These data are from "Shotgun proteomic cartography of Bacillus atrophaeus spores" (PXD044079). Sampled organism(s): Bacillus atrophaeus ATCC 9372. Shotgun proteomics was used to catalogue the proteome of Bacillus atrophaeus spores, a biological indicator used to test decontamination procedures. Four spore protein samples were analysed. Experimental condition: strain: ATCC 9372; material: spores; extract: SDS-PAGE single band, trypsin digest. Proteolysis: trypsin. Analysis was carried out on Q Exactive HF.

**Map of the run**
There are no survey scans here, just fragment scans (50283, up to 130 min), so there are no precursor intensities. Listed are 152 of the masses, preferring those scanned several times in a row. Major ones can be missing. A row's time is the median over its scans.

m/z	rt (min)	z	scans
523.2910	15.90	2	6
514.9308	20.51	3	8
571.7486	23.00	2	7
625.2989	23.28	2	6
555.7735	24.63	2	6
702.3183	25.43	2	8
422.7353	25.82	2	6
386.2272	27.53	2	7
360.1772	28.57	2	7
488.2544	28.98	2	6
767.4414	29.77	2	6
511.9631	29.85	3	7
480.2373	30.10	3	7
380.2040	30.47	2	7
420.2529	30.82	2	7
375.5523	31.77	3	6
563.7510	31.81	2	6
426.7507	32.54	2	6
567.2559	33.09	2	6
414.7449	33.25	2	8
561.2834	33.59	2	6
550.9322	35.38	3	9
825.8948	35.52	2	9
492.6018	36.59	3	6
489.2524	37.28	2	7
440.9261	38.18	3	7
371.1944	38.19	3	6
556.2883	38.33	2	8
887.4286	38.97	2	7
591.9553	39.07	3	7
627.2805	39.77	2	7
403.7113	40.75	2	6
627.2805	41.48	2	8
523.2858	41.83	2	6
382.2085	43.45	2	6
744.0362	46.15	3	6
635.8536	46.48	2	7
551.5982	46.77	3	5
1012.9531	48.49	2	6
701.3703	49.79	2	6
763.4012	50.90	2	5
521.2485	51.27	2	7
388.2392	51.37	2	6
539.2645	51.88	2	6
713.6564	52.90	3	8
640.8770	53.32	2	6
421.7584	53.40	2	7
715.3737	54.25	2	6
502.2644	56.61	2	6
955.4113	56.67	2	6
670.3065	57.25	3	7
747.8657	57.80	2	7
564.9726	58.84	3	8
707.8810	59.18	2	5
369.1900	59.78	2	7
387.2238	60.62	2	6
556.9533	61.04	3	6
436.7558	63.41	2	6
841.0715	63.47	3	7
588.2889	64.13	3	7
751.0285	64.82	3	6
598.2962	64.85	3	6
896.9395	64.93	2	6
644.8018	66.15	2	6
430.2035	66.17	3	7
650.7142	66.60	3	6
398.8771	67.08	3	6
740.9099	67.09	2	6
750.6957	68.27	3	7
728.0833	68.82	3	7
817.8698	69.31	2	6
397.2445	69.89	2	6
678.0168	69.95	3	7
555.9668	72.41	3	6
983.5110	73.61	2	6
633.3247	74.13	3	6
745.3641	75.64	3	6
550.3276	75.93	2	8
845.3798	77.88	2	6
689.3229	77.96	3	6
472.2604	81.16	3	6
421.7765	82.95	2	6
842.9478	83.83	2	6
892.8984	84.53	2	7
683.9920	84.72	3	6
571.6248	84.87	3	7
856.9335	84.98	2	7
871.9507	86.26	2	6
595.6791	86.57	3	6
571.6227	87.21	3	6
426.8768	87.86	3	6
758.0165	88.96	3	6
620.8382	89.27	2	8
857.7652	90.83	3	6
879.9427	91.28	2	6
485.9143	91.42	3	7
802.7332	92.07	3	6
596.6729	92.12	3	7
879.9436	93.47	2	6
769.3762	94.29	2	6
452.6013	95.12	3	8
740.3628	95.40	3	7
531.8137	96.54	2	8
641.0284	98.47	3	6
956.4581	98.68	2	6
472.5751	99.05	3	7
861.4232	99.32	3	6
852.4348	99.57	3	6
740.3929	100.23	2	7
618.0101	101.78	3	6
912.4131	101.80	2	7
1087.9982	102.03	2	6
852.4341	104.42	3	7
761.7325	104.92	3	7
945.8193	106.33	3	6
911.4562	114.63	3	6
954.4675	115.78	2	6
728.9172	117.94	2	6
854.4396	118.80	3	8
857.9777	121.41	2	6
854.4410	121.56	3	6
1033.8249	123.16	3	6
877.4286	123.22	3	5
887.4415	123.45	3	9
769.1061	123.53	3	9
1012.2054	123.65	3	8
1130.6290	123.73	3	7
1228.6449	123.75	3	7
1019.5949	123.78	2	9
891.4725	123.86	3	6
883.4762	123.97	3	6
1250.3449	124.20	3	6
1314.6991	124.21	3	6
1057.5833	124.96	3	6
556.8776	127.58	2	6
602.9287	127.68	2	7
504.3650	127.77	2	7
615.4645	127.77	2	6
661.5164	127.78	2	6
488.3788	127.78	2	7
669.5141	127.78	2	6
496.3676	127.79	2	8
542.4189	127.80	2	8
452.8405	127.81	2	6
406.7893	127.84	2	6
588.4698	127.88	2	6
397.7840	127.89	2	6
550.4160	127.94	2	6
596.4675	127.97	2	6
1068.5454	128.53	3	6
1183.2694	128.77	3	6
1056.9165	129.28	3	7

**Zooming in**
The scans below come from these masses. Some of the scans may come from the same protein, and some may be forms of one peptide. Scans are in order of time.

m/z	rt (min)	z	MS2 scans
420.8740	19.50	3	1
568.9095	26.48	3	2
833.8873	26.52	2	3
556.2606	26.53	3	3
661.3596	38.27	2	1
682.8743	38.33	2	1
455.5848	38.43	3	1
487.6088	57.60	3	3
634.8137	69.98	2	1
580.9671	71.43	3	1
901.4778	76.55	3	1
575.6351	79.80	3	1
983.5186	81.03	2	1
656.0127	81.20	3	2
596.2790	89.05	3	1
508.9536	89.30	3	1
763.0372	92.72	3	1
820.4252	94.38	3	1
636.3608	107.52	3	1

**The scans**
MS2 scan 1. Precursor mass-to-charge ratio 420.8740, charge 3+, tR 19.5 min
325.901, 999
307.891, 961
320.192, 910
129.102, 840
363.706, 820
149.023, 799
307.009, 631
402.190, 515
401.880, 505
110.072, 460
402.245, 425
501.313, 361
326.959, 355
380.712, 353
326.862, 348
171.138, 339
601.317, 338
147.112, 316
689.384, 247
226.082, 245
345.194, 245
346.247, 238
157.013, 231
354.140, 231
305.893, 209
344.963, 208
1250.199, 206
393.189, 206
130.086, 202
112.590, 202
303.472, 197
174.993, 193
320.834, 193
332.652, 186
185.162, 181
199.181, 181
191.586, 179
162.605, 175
Peak identities:
147.11 y1 +K
346.25 y3 +AK
689.38 y6 +DDL
345.19 y6^2
380.71 y7^2 +A
129.10 y1-H2O
130.09 y1-NH3
226.08 b2-H2O
354.14 b3-H2O
Peptide candidates:
1) ENQEADDLAKK (confidence 0.90)
From: RNase H type-1 domain-containing protein (BATR1942_08835, A0ABM5LY99)

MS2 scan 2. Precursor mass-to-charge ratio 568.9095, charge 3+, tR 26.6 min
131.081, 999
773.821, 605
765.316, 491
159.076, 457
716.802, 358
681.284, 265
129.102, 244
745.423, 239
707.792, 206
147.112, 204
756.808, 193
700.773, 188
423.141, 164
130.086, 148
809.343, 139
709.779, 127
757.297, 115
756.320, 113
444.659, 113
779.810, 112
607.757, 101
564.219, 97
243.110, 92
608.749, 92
Peak identities:
147.11 y1 +K
745.42 y6
607.76 y10^2
681.28 y11^2 +F
716.80 y12^2 +A
773.82 y13^2 +N
809.34 y14^2 +A
159.08 b2 +SA
779.81 b14^2
129.10 y1-H2O
130.09 y1-NH3
707.79 y12-H2O^2
765.32 y13-NH3^2
131.08 a2
243.11 internal-NQ
Peptide candidates:
1) SANAFSNDDKNQVEK with a calcium ion in place of two protons (+37.947 Da); the site is not settled (confidence 0.90)
From: Spore cortex protein (BATR1942_11680, A0ABM5LZT9)

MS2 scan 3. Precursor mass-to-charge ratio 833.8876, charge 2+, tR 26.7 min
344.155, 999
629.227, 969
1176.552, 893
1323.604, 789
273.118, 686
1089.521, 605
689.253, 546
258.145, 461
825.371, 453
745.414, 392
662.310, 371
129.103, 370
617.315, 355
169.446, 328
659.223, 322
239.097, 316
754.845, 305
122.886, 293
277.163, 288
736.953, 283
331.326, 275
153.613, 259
Against scan 2, the neutral mass is about 37.95 Da lighter. Shared peaks include scan 2's y6. Shifted by that mass, divided by the ion's charge: that scan's y11^2 to 662.31, y13^2 to 754.85.
Peak identities:
617.32 y5
745.41 y6 +K
1089.52 y9 +NDD
1176.55 y10 +S
1323.60 y11 +F
662.31 y11^2
754.85 y13^2 +NA
273.12 b3 +SAN
344.16 b4 +A
129.10 y1-H2O
258.15 y2-H2O
825.37 p-NH3^2
Peptide candidates:
1) SANAFSNDDKNQVEK (confidence 0.99)
From: Spore cortex protein (BATR1942_11680, A0ABM5LZT9)

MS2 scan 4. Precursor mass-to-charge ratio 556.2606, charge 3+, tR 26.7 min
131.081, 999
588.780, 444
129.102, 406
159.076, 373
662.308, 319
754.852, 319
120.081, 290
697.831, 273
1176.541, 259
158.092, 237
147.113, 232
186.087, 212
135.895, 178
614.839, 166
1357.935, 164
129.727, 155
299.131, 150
Same neutral mass as scan 3, at another charge and at about the same time. Shared peaks include scan 3's y10, y11^2 and y13^2.
Peak identities:
147.11 y1 +K
1176.54 y10
588.78 y10^2
662.31 y11^2 +F
697.83 y12^2 +A
754.85 y13^2 +N
159.08 b2 +SA
129.10 y1-H2O
131.08 a2
158.09 internal-AN-CO
186.09 internal-AN
120.08 imm. F
Peptide candidates:
1) SANAFSNDDKNQVEK (confidence 0.90)
From: Spore cortex protein (BATR1942_11680, A0ABM5LZT9)

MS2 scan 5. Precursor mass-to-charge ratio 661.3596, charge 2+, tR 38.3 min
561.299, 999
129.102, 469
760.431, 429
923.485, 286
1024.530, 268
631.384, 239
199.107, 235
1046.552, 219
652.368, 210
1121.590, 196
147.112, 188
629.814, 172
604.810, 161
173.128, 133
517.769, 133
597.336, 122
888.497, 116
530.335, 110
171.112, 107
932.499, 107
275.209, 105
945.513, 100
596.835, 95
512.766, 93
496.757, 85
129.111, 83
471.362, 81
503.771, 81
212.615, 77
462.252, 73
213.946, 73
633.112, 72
Peak identities:
147.11 y1 +K
530.34 y4 +INR
631.38 y5 +T
760.43 y6 +E
923.49 y7 +Y
462.25 y7^2
1024.53 y8 +T
512.77 y8^2
1121.59 y9 +P
561.30 y9^2
604.81 y10^2 +S
129.10 y1-H2O
503.77 y8-H2O^2
173.13 a2
171.11 internal-PT-CO
199.11 internal-PT
129.11 imm. R
Peptide candidates:
1) LSPTYETINRK (confidence 0.99)
From: RNase H type-1 domain-containing protein (BATR1942_08835, A0ABM5LY99)

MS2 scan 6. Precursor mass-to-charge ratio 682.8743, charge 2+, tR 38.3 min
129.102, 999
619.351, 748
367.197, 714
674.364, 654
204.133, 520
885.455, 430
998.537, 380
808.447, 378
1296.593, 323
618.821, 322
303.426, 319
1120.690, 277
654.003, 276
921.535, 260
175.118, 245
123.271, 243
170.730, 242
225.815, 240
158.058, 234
Peak identities:
204.13 y2 +GK
367.20 y3 +Y
808.45 y7
921.54 y8 +I
618.82 y11^2 +ADE
885.46 b8
998.54 b9 +I
129.10 y1-H2O
674.36 p-NH3^2
Peptide candidates:
1) KADEIKEAIYGK (confidence 0.99)
From: Integral inner membrane protein (BATR1942_03175, A0ABM5LUN8)

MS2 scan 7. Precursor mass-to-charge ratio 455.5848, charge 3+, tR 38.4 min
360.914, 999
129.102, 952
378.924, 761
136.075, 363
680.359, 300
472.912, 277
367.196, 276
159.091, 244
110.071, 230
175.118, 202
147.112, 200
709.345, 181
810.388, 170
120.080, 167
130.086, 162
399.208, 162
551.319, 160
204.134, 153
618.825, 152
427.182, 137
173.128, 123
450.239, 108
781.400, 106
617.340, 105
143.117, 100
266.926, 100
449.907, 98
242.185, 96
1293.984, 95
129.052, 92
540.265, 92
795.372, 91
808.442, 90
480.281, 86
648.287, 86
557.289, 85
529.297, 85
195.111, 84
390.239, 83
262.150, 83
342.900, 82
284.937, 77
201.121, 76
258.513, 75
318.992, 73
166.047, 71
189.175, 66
The same neutral mass as scan 6, at another charge and at about the same time. Recurring here: that scan's y2, y3 and y11^2.
Peak identities:
147.11 y1 +K
204.13 y2 +G
367.20 y3 +Y
480.28 y4 +I
551.32 y5 +A
680.36 y6 +E
618.83 y11^2
557.29 b5
129.10 y1-H2O
130.09 y1-NH3
427.18 b4-NH3
540.27 b5-NH3
399.21 b7-NH3^2
529.30 a5
449.91 p-NH3^3
136.08 imm. Y
450.24 p-NH3^3 13C
Peptide candidates:
1) KADEIKEAIYGK (confidence 0.99)
From: Integral inner membrane protein (BATR1942_03175, A0ABM5LUN8)

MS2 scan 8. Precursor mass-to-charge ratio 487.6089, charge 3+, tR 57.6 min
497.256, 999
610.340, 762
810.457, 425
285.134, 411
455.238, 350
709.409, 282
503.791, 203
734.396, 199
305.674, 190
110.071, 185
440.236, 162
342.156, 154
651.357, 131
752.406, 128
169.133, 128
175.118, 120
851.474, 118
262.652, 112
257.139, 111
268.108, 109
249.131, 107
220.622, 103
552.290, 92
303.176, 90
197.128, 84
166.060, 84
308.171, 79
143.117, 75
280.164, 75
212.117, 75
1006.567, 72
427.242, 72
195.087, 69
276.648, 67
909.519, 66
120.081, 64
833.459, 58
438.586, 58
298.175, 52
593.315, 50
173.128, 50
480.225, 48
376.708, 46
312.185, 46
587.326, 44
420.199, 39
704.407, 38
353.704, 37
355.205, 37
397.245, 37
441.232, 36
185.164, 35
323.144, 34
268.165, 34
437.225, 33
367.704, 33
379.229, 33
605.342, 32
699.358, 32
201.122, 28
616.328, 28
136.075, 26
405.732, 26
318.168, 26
Peak identities:
175.12 y1 +R
303.18 y2 +Q
440.24 y3 +H
220.62 y3^2
497.26 y4 +G
249.13 y4^2
610.34 y5 +I
305.67 y5^2
709.41 y6 +V
355.21 y6^2
810.46 y7 +T
405.73 y7^2
909.52 y8 +V
1006.57 y9 +P
503.79 y9^2
438.59 y12^3 +HGL
285.13 b2 +FH
342.16 b3 +G
455.24 b4 +L
552.29 b5 +P
276.65 b5^2
651.36 b6 +V
752.41 b7 +T
376.71 b7^2
851.47 b8 +V
480.23 y4-NH3
593.32 y5-NH3
437.23 b4-H2O
734.40 b7-H2O
367.70 b7-H2O^2
833.46 b8-H2O
257.14 a2
427.24 a4
169.13 internal-PV-CO
173.13 internal-VT-CO
195.09 internal-HG
197.13 internal-PV
201.12 internal-VT
268.17 internal-GLP
280.16 internal-PVT-H2O
298.18 internal-PVT
308.17 internal-HGL
323.14 internal-GHQ
397.25 internal-PVTV
110.07 imm. H
120.08 imm. F
Peptide candidates:
1) FHGLPVTVIGHQR (confidence 0.99)
From: Acetyl-coenzyme A carboxylase carboxyl transferase subunit alpha (accA, A0ABM5LZV7)

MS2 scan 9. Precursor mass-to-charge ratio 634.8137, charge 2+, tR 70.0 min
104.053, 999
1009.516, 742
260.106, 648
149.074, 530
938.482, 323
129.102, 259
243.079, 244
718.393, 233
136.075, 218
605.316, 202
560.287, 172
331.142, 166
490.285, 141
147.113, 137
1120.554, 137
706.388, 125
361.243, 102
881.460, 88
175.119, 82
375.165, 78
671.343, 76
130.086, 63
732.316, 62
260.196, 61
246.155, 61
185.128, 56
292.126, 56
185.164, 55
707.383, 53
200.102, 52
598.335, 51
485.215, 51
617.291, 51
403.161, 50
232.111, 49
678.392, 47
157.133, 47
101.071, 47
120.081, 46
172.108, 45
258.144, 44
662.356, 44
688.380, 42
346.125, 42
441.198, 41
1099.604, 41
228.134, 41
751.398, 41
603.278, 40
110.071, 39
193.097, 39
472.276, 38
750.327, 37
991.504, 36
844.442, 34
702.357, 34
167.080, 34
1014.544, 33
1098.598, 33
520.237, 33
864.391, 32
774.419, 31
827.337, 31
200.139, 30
Peak identities:
147.11 y1 +K
260.20 y2 +L
361.24 y3 +T
490.29 y4 +E
605.32 y5 +D
718.39 y6 +I
881.46 y7 +Y
938.48 y8 +G
1009.52 y9 +A
260.11 b2 +MQ
331.14 b3 +A
129.10 y1-H2O
130.09 y1-NH3
472.28 y4-H2O
991.50 y9-H2O
1120.55 y10-NH3
560.29 y10-H2O^2
243.08 b2-NH3
232.11 a2
172.11 internal-QA-CO
200.10 internal-QA
292.13 internal-AGY
346.13 internal-DET
101.07 imm. Q
104.05 imm. M
136.08 imm. Y
Peptide candidates:
1) MQAGYIDETLK (confidence 0.99)
From: Acetyl-coenzyme A carboxylase carboxyl transferase subunit alpha (accA, A0ABM5LZV7)

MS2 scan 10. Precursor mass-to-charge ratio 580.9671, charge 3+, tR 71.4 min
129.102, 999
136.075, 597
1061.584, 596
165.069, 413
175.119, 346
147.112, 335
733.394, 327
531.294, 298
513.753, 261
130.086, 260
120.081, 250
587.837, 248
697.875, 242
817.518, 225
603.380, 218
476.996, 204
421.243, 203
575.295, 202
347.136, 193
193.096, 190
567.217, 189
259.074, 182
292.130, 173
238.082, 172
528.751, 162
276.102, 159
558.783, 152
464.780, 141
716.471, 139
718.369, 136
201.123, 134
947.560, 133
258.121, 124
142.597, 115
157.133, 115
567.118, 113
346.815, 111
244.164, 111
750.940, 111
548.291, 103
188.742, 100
Peak identities:
147.11 y1 +K
603.38 y5
716.47 y6 +L
817.52 y7 +T
1061.58 y9 +DE
531.29 y9^2
587.84 y10^2 +I
697.88 y12^2 +GY
733.39 y13^2 +A
276.10 b2 +M(ox)Q
347.14 b3 +A
567.22 b5 +GY
129.10 y1-H2O
130.09 y1-NH3
464.78 y8-H2O^2
259.07 b2-NH3
575.30 p-NH3^3
201.12 internal-SL
292.13 internal-AGY
136.08 imm. Y
Peptide candidates:
1) M(ox)QAGYIDETLKQSLK (confidence 0.99)
From: Acetyl-coenzyme A carboxylase carboxyl transferase subunit alpha (accA, A0ABM5LZV7)

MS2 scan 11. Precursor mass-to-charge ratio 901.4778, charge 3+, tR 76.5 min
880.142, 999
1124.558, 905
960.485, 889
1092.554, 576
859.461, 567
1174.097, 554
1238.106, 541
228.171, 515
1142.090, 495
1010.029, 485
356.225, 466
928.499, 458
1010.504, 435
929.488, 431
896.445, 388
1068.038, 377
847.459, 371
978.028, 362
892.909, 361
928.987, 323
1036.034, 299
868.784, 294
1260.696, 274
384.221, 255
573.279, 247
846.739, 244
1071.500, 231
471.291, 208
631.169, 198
Peak identities:
471.29 y8^2
859.46 y15^2
960.49 y17^2 +SD
1010.03 y18^2 +V
1124.56 y20^2 +ND
1174.10 y21^2 +V
1238.11 y22^2 +Q
228.17 b2 +VK
356.23 b3 +Q
978.03 y18-CH4SO^2
1092.55 y20-CH4SO^2
1142.09 y21-CH4SO^2
880.14 p-CH4SO^3
Peptide candidates:
1) VKQVNDVSDSQVM(ox)VTDDRVIIAVR (confidence 0.90)
From: Spore cortex protein (BATR1942_11680, A0ABM5LZT9)

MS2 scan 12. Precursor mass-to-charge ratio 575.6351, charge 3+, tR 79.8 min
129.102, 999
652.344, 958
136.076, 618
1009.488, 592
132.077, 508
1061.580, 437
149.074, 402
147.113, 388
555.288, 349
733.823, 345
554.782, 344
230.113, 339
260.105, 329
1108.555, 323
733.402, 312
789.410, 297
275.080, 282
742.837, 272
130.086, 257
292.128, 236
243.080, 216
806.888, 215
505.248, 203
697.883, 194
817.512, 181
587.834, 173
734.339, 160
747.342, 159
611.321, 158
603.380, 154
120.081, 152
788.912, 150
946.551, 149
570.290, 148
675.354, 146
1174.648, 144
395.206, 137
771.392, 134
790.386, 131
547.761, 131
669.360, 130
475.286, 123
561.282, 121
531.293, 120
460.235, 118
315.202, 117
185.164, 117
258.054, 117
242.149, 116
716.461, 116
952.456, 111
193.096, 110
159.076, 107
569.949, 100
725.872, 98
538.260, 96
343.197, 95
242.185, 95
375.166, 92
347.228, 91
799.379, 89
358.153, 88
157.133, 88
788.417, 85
Relative to scan 10, this peptide measures about 16.00 Da lighter. Shared peaks include scan 10's y5, y6, y7, y9, y9^2, y10^2, y12^2 and y13^2. Shifted by that mass: that scan's b2 to 260.11.
Peak identities:
147.11 y1 +K
347.23 y3 +SL
475.29 y4 +Q
603.38 y5 +K
716.46 y6 +L
817.51 y7 +T
946.55 y8 +E
1061.58 y9 +D
531.29 y9^2
587.83 y10^2 +I
669.36 y11^2 +Y
697.88 y12^2 +G
733.40 y13^2 +A
260.11 b2 +MQ
129.10 y1-H2O
130.09 y1-NH3
242.19 y2-H2O
788.42 y14-H2O^2
788.91 y14-NH3^2
243.08 b2-NH3
292.13 internal-AGY
136.08 imm. Y
Peptide candidates:
1) MQAGYIDETLKQSLK (confidence 0.99)
From: Acetyl-coenzyme A carboxylase carboxyl transferase subunit alpha (accA, A0ABM5LZV7)
Probably mixed in: NC(cam)TGAIVGYHPFGGFK, charge 3, m/z 575.61; its peaks: b2 275.08, y5 555.29, y6 652.34, y9 1009.49, y10 1108.56

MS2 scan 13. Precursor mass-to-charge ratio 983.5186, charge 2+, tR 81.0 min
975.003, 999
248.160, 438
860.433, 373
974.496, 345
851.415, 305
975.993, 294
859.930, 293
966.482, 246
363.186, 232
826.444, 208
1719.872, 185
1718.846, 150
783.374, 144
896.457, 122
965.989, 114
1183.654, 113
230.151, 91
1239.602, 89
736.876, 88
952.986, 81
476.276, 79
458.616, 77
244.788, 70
Peak identities:
248.16 y2 +TK
363.19 y3 +D
476.28 y4 +I
783.37 y6 +C(cam)F
896.46 y7 +I
826.44 y13^2
860.43 b7
1183.65 b10 +PII
1718.85 b14
859.93 b14^2
230.15 y2-H2O
736.88 b12-H2O^2
851.42 b14-NH3^2
974.50 p-H2O^2
975.00 p-NH3^2
Peptide candidates:
1) QADKFNRPIIC(cam)FIDTK (confidence 0.90)
From: Acetyl-coenzyme A carboxylase carboxyl transferase subunit alpha (accA, A0ABM5LZV7)

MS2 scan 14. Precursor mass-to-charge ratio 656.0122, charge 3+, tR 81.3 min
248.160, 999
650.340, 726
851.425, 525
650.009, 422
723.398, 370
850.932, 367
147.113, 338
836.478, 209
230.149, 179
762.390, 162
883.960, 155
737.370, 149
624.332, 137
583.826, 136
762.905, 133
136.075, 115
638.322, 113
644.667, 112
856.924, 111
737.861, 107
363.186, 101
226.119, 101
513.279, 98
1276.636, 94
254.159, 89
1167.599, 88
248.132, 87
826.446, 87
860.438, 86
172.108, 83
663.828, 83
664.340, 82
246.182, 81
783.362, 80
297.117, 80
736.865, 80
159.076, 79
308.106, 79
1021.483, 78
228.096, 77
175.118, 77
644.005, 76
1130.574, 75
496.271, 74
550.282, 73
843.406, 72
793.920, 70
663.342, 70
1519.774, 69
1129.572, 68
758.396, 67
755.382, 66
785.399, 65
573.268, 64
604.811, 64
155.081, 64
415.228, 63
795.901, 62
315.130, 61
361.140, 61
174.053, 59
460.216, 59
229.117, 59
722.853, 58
The same neutral mass as scan 13, at another charge and at about the same time. Shared peaks include that scan's b7, y2, y3, y6 and y13^2.
Peak identities:
147.11 y1 +K
248.16 y2 +T
363.19 y3 +D
783.36 y6 +C(cam)FI
826.45 y13^2
883.96 y14^2 +D
315.13 b3 +QAD
860.44 b7
230.15 y2-H2O
496.27 y8-H2O^2
297.12 b3-H2O
573.27 b5-NH3
843.41 b7-NH3
583.83 b10-NH3^2
663.34 b11-H2O^2
663.83 b11-NH3^2
736.87 b12-H2O^2
737.37 b12-NH3^2
793.92 b13-NH3^2
850.93 b14-H2O^2
851.43 b14-NH3^2
172.11 a2
650.01 p-H2O^3
650.34 p-NH3^3
229.12 internal-ID
254.16 internal-RP
308.11 internal-C(cam)F
Peptide candidates:
1) QADKFNRPIIC(cam)FIDTK (confidence 0.90)
From: Acetyl-coenzyme A carboxylase carboxyl transferase subunit alpha (accA, A0ABM5LZV7)

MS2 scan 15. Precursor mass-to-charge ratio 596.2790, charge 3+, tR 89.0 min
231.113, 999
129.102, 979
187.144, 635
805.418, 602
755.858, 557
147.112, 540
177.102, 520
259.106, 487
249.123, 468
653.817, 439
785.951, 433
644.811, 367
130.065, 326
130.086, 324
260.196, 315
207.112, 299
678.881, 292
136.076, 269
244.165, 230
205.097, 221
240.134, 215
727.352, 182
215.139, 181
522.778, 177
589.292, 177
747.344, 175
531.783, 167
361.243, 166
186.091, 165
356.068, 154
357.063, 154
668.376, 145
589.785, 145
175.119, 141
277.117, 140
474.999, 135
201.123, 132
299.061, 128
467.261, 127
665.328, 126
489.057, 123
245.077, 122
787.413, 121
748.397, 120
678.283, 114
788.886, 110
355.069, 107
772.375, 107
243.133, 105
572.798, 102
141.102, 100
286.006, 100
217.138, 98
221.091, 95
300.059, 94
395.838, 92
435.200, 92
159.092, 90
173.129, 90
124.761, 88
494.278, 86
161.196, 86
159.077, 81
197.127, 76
Peak identities:
147.11 y1 +K
260.20 y2 +L
361.24 y3 +T
748.40 y6 +SNW
805.42 y7 +G
467.26 y8^2 +K
531.78 y9^2 +E
589.29 y10^2 +D
653.82 y11^2 +E
727.35 y12^2 +F
755.86 y13^2 +G
277.12 b2 +EF
129.10 y1-H2O
130.09 y1-NH3
787.41 y7-H2O
522.78 y9-H2O^2
644.81 y11-H2O^2
747.34 y13-NH3^2
259.11 b2-H2O
249.12 a2
159.09 imm. W
Peptide candidates:
1) EFGFEDEKGSNWTLK (confidence 0.99)
From: RNase H type-1 domain-containing protein (BATR1942_08835, A0ABM5LY99)

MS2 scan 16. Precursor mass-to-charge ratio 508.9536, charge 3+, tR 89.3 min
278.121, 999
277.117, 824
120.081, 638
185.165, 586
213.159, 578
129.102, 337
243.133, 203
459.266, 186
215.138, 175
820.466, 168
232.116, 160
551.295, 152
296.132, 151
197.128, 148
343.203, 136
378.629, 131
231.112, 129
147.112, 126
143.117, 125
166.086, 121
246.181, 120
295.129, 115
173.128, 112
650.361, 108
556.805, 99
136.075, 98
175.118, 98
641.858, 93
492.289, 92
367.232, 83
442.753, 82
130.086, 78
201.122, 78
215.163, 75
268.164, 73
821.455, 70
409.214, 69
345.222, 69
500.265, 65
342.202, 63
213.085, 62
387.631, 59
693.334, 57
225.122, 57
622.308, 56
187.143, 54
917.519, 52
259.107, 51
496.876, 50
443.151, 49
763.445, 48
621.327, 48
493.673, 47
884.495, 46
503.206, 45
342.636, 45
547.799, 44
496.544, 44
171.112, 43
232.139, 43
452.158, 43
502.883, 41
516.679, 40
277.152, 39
Peak identities:
147.11 y1 +K
246.18 y2 +V
884.50 y7
442.75 y7^2
500.27 y8^2 +D
556.81 y9^2 +I
641.86 y11^2 +GI
243.13 b2 +EL
129.10 y1-H2O
130.09 y1-NH3
547.80 y9-H2O^2
225.12 b2-H2O
215.14 a2
Peptide candidates:
1) ELGIIDHMIKEVK (confidence 0.90)
From: Acetyl-coenzyme A carboxylase carboxyl transferase subunit alpha (accA, A0ABM5LZV7)
Probably mixed in: VPGLVAAFSR, charge 2, m/z 508.80; its peaks: y1 175.12, b2 197.13, b4 367.23, y3 409.21, y5 551.30, y6 650.36, y7 763.45, y8 820.47, y9 917.52

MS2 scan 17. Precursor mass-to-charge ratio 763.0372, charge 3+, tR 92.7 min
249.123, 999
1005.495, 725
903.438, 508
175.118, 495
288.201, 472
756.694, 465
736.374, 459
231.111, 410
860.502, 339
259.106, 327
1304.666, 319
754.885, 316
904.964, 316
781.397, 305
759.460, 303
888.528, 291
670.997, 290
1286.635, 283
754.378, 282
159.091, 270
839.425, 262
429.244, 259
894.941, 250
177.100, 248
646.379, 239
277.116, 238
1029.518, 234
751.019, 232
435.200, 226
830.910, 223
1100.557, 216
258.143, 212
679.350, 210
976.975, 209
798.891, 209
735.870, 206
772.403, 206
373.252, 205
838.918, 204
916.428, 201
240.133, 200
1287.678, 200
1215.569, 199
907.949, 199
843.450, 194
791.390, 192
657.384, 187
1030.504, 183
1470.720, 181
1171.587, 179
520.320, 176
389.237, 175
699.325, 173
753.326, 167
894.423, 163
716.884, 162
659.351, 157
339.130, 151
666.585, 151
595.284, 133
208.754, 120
Peak identities:
389.24 y3 +LEK
646.38 y5 +KE
759.46 y6 +L
860.50 y7 +T
1304.67 y11
716.88 y12^2 +K
781.40 y13^2 +E
838.92 y14^2 +D
903.44 y15^2 +E
976.98 y16^2 +F
1005.50 y17^2 +G
277.12 b2 +EF
258.14 y2-H2O
1287.68 y11-NH3
772.40 y13-H2O^2
894.42 y15-H2O^2
894.94 y15-NH3^2
259.11 b2-H2O
249.12 a2
756.69 p-H2O^3
159.09 imm. W
839.43 y14^2 13C
Peptide candidates:
1) EFGFEDEKGSNWTLKELEK via the M+1 peak (confidence 0.99)
From: RNase H type-1 domain-containing protein (BATR1942_08835, A0ABM5LY99)

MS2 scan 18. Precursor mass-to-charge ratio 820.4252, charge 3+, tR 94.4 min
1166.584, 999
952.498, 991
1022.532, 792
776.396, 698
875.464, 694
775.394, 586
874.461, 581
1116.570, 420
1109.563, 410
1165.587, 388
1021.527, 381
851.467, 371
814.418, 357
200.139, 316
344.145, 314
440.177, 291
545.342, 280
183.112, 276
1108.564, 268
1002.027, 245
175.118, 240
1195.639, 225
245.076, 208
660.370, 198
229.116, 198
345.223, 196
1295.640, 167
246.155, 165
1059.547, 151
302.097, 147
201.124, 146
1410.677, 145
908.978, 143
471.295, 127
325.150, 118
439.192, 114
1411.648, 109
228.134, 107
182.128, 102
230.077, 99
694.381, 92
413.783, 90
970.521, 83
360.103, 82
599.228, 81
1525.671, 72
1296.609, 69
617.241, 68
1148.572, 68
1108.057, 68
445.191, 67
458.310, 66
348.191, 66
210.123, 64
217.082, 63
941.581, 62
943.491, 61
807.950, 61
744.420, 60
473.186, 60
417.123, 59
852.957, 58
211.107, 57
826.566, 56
Peak identities:
175.12 y1 +R
345.22 y3 +AV
458.31 y4 +I
826.57 y7 +RVI
413.78 y7^2
941.58 y8 +D
471.30 y8^2
694.38 y12^2
807.95 y14^2 +QV
851.47 y15^2 +S
908.98 y16^2 +D
952.50 y17^2 +S
1002.03 y18^2 +V
1059.55 y19^2 +D
1116.57 y20^2 +N
228.13 b2 +QV
943.49 y17-H2O^2
1108.06 y20-NH3^2
210.12 b2-H2O
211.11 b2-NH3
325.15 b3-NH3
439.19 b4-H2O
440.18 b4-NH3
200.14 a2
814.42 p-H2O^3
Peptide candidates:
1) QVNDVSDSQVMVTDDRVIIAVR (confidence 0.99)
From: Spore cortex protein (BATR1942_11680, A0ABM5LZT9)
Probably mixed in: LDDEGSFVDDSIVAR, charge 2, m/z 819.39; its peaks: b2 229.12, y2 246.16, b3 344.15, b4 473.19, y5 545.34, b6 617.24, y7 775.39, y8 874.46, y9 1021.53, y10 1108.56, y11 1165.59

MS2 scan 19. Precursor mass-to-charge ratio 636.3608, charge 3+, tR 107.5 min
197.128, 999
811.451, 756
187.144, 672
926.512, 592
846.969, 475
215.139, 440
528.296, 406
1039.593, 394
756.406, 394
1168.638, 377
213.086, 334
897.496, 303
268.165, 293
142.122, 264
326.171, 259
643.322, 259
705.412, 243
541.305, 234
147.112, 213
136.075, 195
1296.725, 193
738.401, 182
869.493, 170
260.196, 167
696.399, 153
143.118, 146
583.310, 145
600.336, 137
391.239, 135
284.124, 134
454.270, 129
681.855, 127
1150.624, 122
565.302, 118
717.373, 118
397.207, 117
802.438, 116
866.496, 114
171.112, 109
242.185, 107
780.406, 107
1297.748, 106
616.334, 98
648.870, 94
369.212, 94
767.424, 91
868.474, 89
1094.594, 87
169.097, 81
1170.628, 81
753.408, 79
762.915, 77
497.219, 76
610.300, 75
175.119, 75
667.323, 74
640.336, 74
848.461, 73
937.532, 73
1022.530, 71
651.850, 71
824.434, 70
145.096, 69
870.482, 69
Peak identities:
147.11 y1 +K
260.20 y2 +I
391.24 y3 +M
528.30 y4 +H
643.32 y5 +D
756.41 y6 +I
869.49 y7 +I
926.51 y8 +G
1039.59 y9 +L
1168.64 y10 +E
1296.73 y11 +K
648.87 y11^2
705.41 y12^2 +L
811.45 y14^2 +PD
541.31 y14^3
846.97 y15^2 +A
897.50 y16^2 +T
215.14 b2 +IT
868.47 b8
824.43 b15^2
242.19 y2-H2O
738.40 y6-H2O
1150.62 y10-H2O
197.13 b2-H2O
268.17 b3-H2O
187.14 a2
143.12 internal-LG-CO
169.10 internal-AP
171.11 internal-LG
213.09 internal-PD
284.12 internal-APD
326.17 internal-PDL
397.21 internal-APDL
497.22 internal-IDHM
583.31 internal-PDLKE
Peptide candidates:
1) ITAPDLKELGIIDHMIK (confidence 0.99)
From: Acetyl-coenzyme A carboxylase carboxyl transferase subunit alpha (accA, A0ABM5LZV7)

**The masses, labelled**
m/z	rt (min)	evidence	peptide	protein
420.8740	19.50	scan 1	ENQEADDLAKK	RNase H type-1 domain-containing protein (A0ABM5LY99)
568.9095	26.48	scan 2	SANAFSNDDKNQVEK plus a calcium ion in place of two protons (+37.947 Da), site not determined	Spore cortex protein (A0ABM5LZT9)
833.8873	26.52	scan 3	SANAFSNDDKNQVEK	Spore cortex protein (A0ABM5LZT9)
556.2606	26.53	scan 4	SANAFSNDDKNQVEK	Spore cortex protein (A0ABM5LZT9)
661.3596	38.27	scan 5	LSPTYETINRK	RNase H type-1 domain-containing protein (A0ABM5LY99)
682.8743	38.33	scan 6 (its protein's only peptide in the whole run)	KADEIKEAIYGK	Integral inner membrane protein (A0ABM5LUN8) (rests on one peptide)
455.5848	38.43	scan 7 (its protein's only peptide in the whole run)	KADEIKEAIYGK	Integral inner membrane protein (A0ABM5LUN8) (rests on one peptide)
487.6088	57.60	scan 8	FHGLPVTVIGHQR	accA
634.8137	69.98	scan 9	MQAGYIDETLK	accA
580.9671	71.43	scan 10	M(ox)QAGYIDETLKQSLK	accA
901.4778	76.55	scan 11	VKQVNDVSDSQVM(ox)VTDDRVIIAVR	Spore cortex protein (A0ABM5LZT9)
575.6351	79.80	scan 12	MQAGYIDETLKQSLK	accA
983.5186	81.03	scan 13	QADKFNRPIIC(cam)FIDTK	accA
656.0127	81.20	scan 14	QADKFNRPIIC(cam)FIDTK	accA
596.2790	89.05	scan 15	EFGFEDEKGSNWTLK	RNase H type-1 domain-containing protein (A0ABM5LY99)
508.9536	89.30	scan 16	ELGIIDHMIKEVK	accA
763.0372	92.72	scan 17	EFGFEDEKGSNWTLKELEK via the M+1 peak	RNase H type-1 domain-containing protein (A0ABM5LY99)
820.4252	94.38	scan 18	QVNDVSDSQVMVTDDRVIIAVR	Spore cortex protein (A0ABM5LZT9)
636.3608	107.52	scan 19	ITAPDLKELGIIDHMIK	accA

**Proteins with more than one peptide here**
- Scans 1, 5, 15 and 17: 4 peptides of RNase H type-1 domain-containing protein (BATR1942_08835, A0ABM5LY99). These scans cover residues 45-63 and 183-204 of its 223 residues.
- Scans 2, 3, 4, 11 and 18: 3 peptides of Spore cortex protein (BATR1942_11680, A0ABM5LZT9). These scans cover residues 135-173 of its 202 residues.
- Scans 8, 9, 10, 12, 13, 14, 16 and 19: 6 peptides of Acetyl-coenzyme A carboxylase carboxyl transferase subunit alpha (accA, A0ABM5LZV7). These scans cover residues 104-116, 145-160, 249-268 and 277-291 of its 325 residues.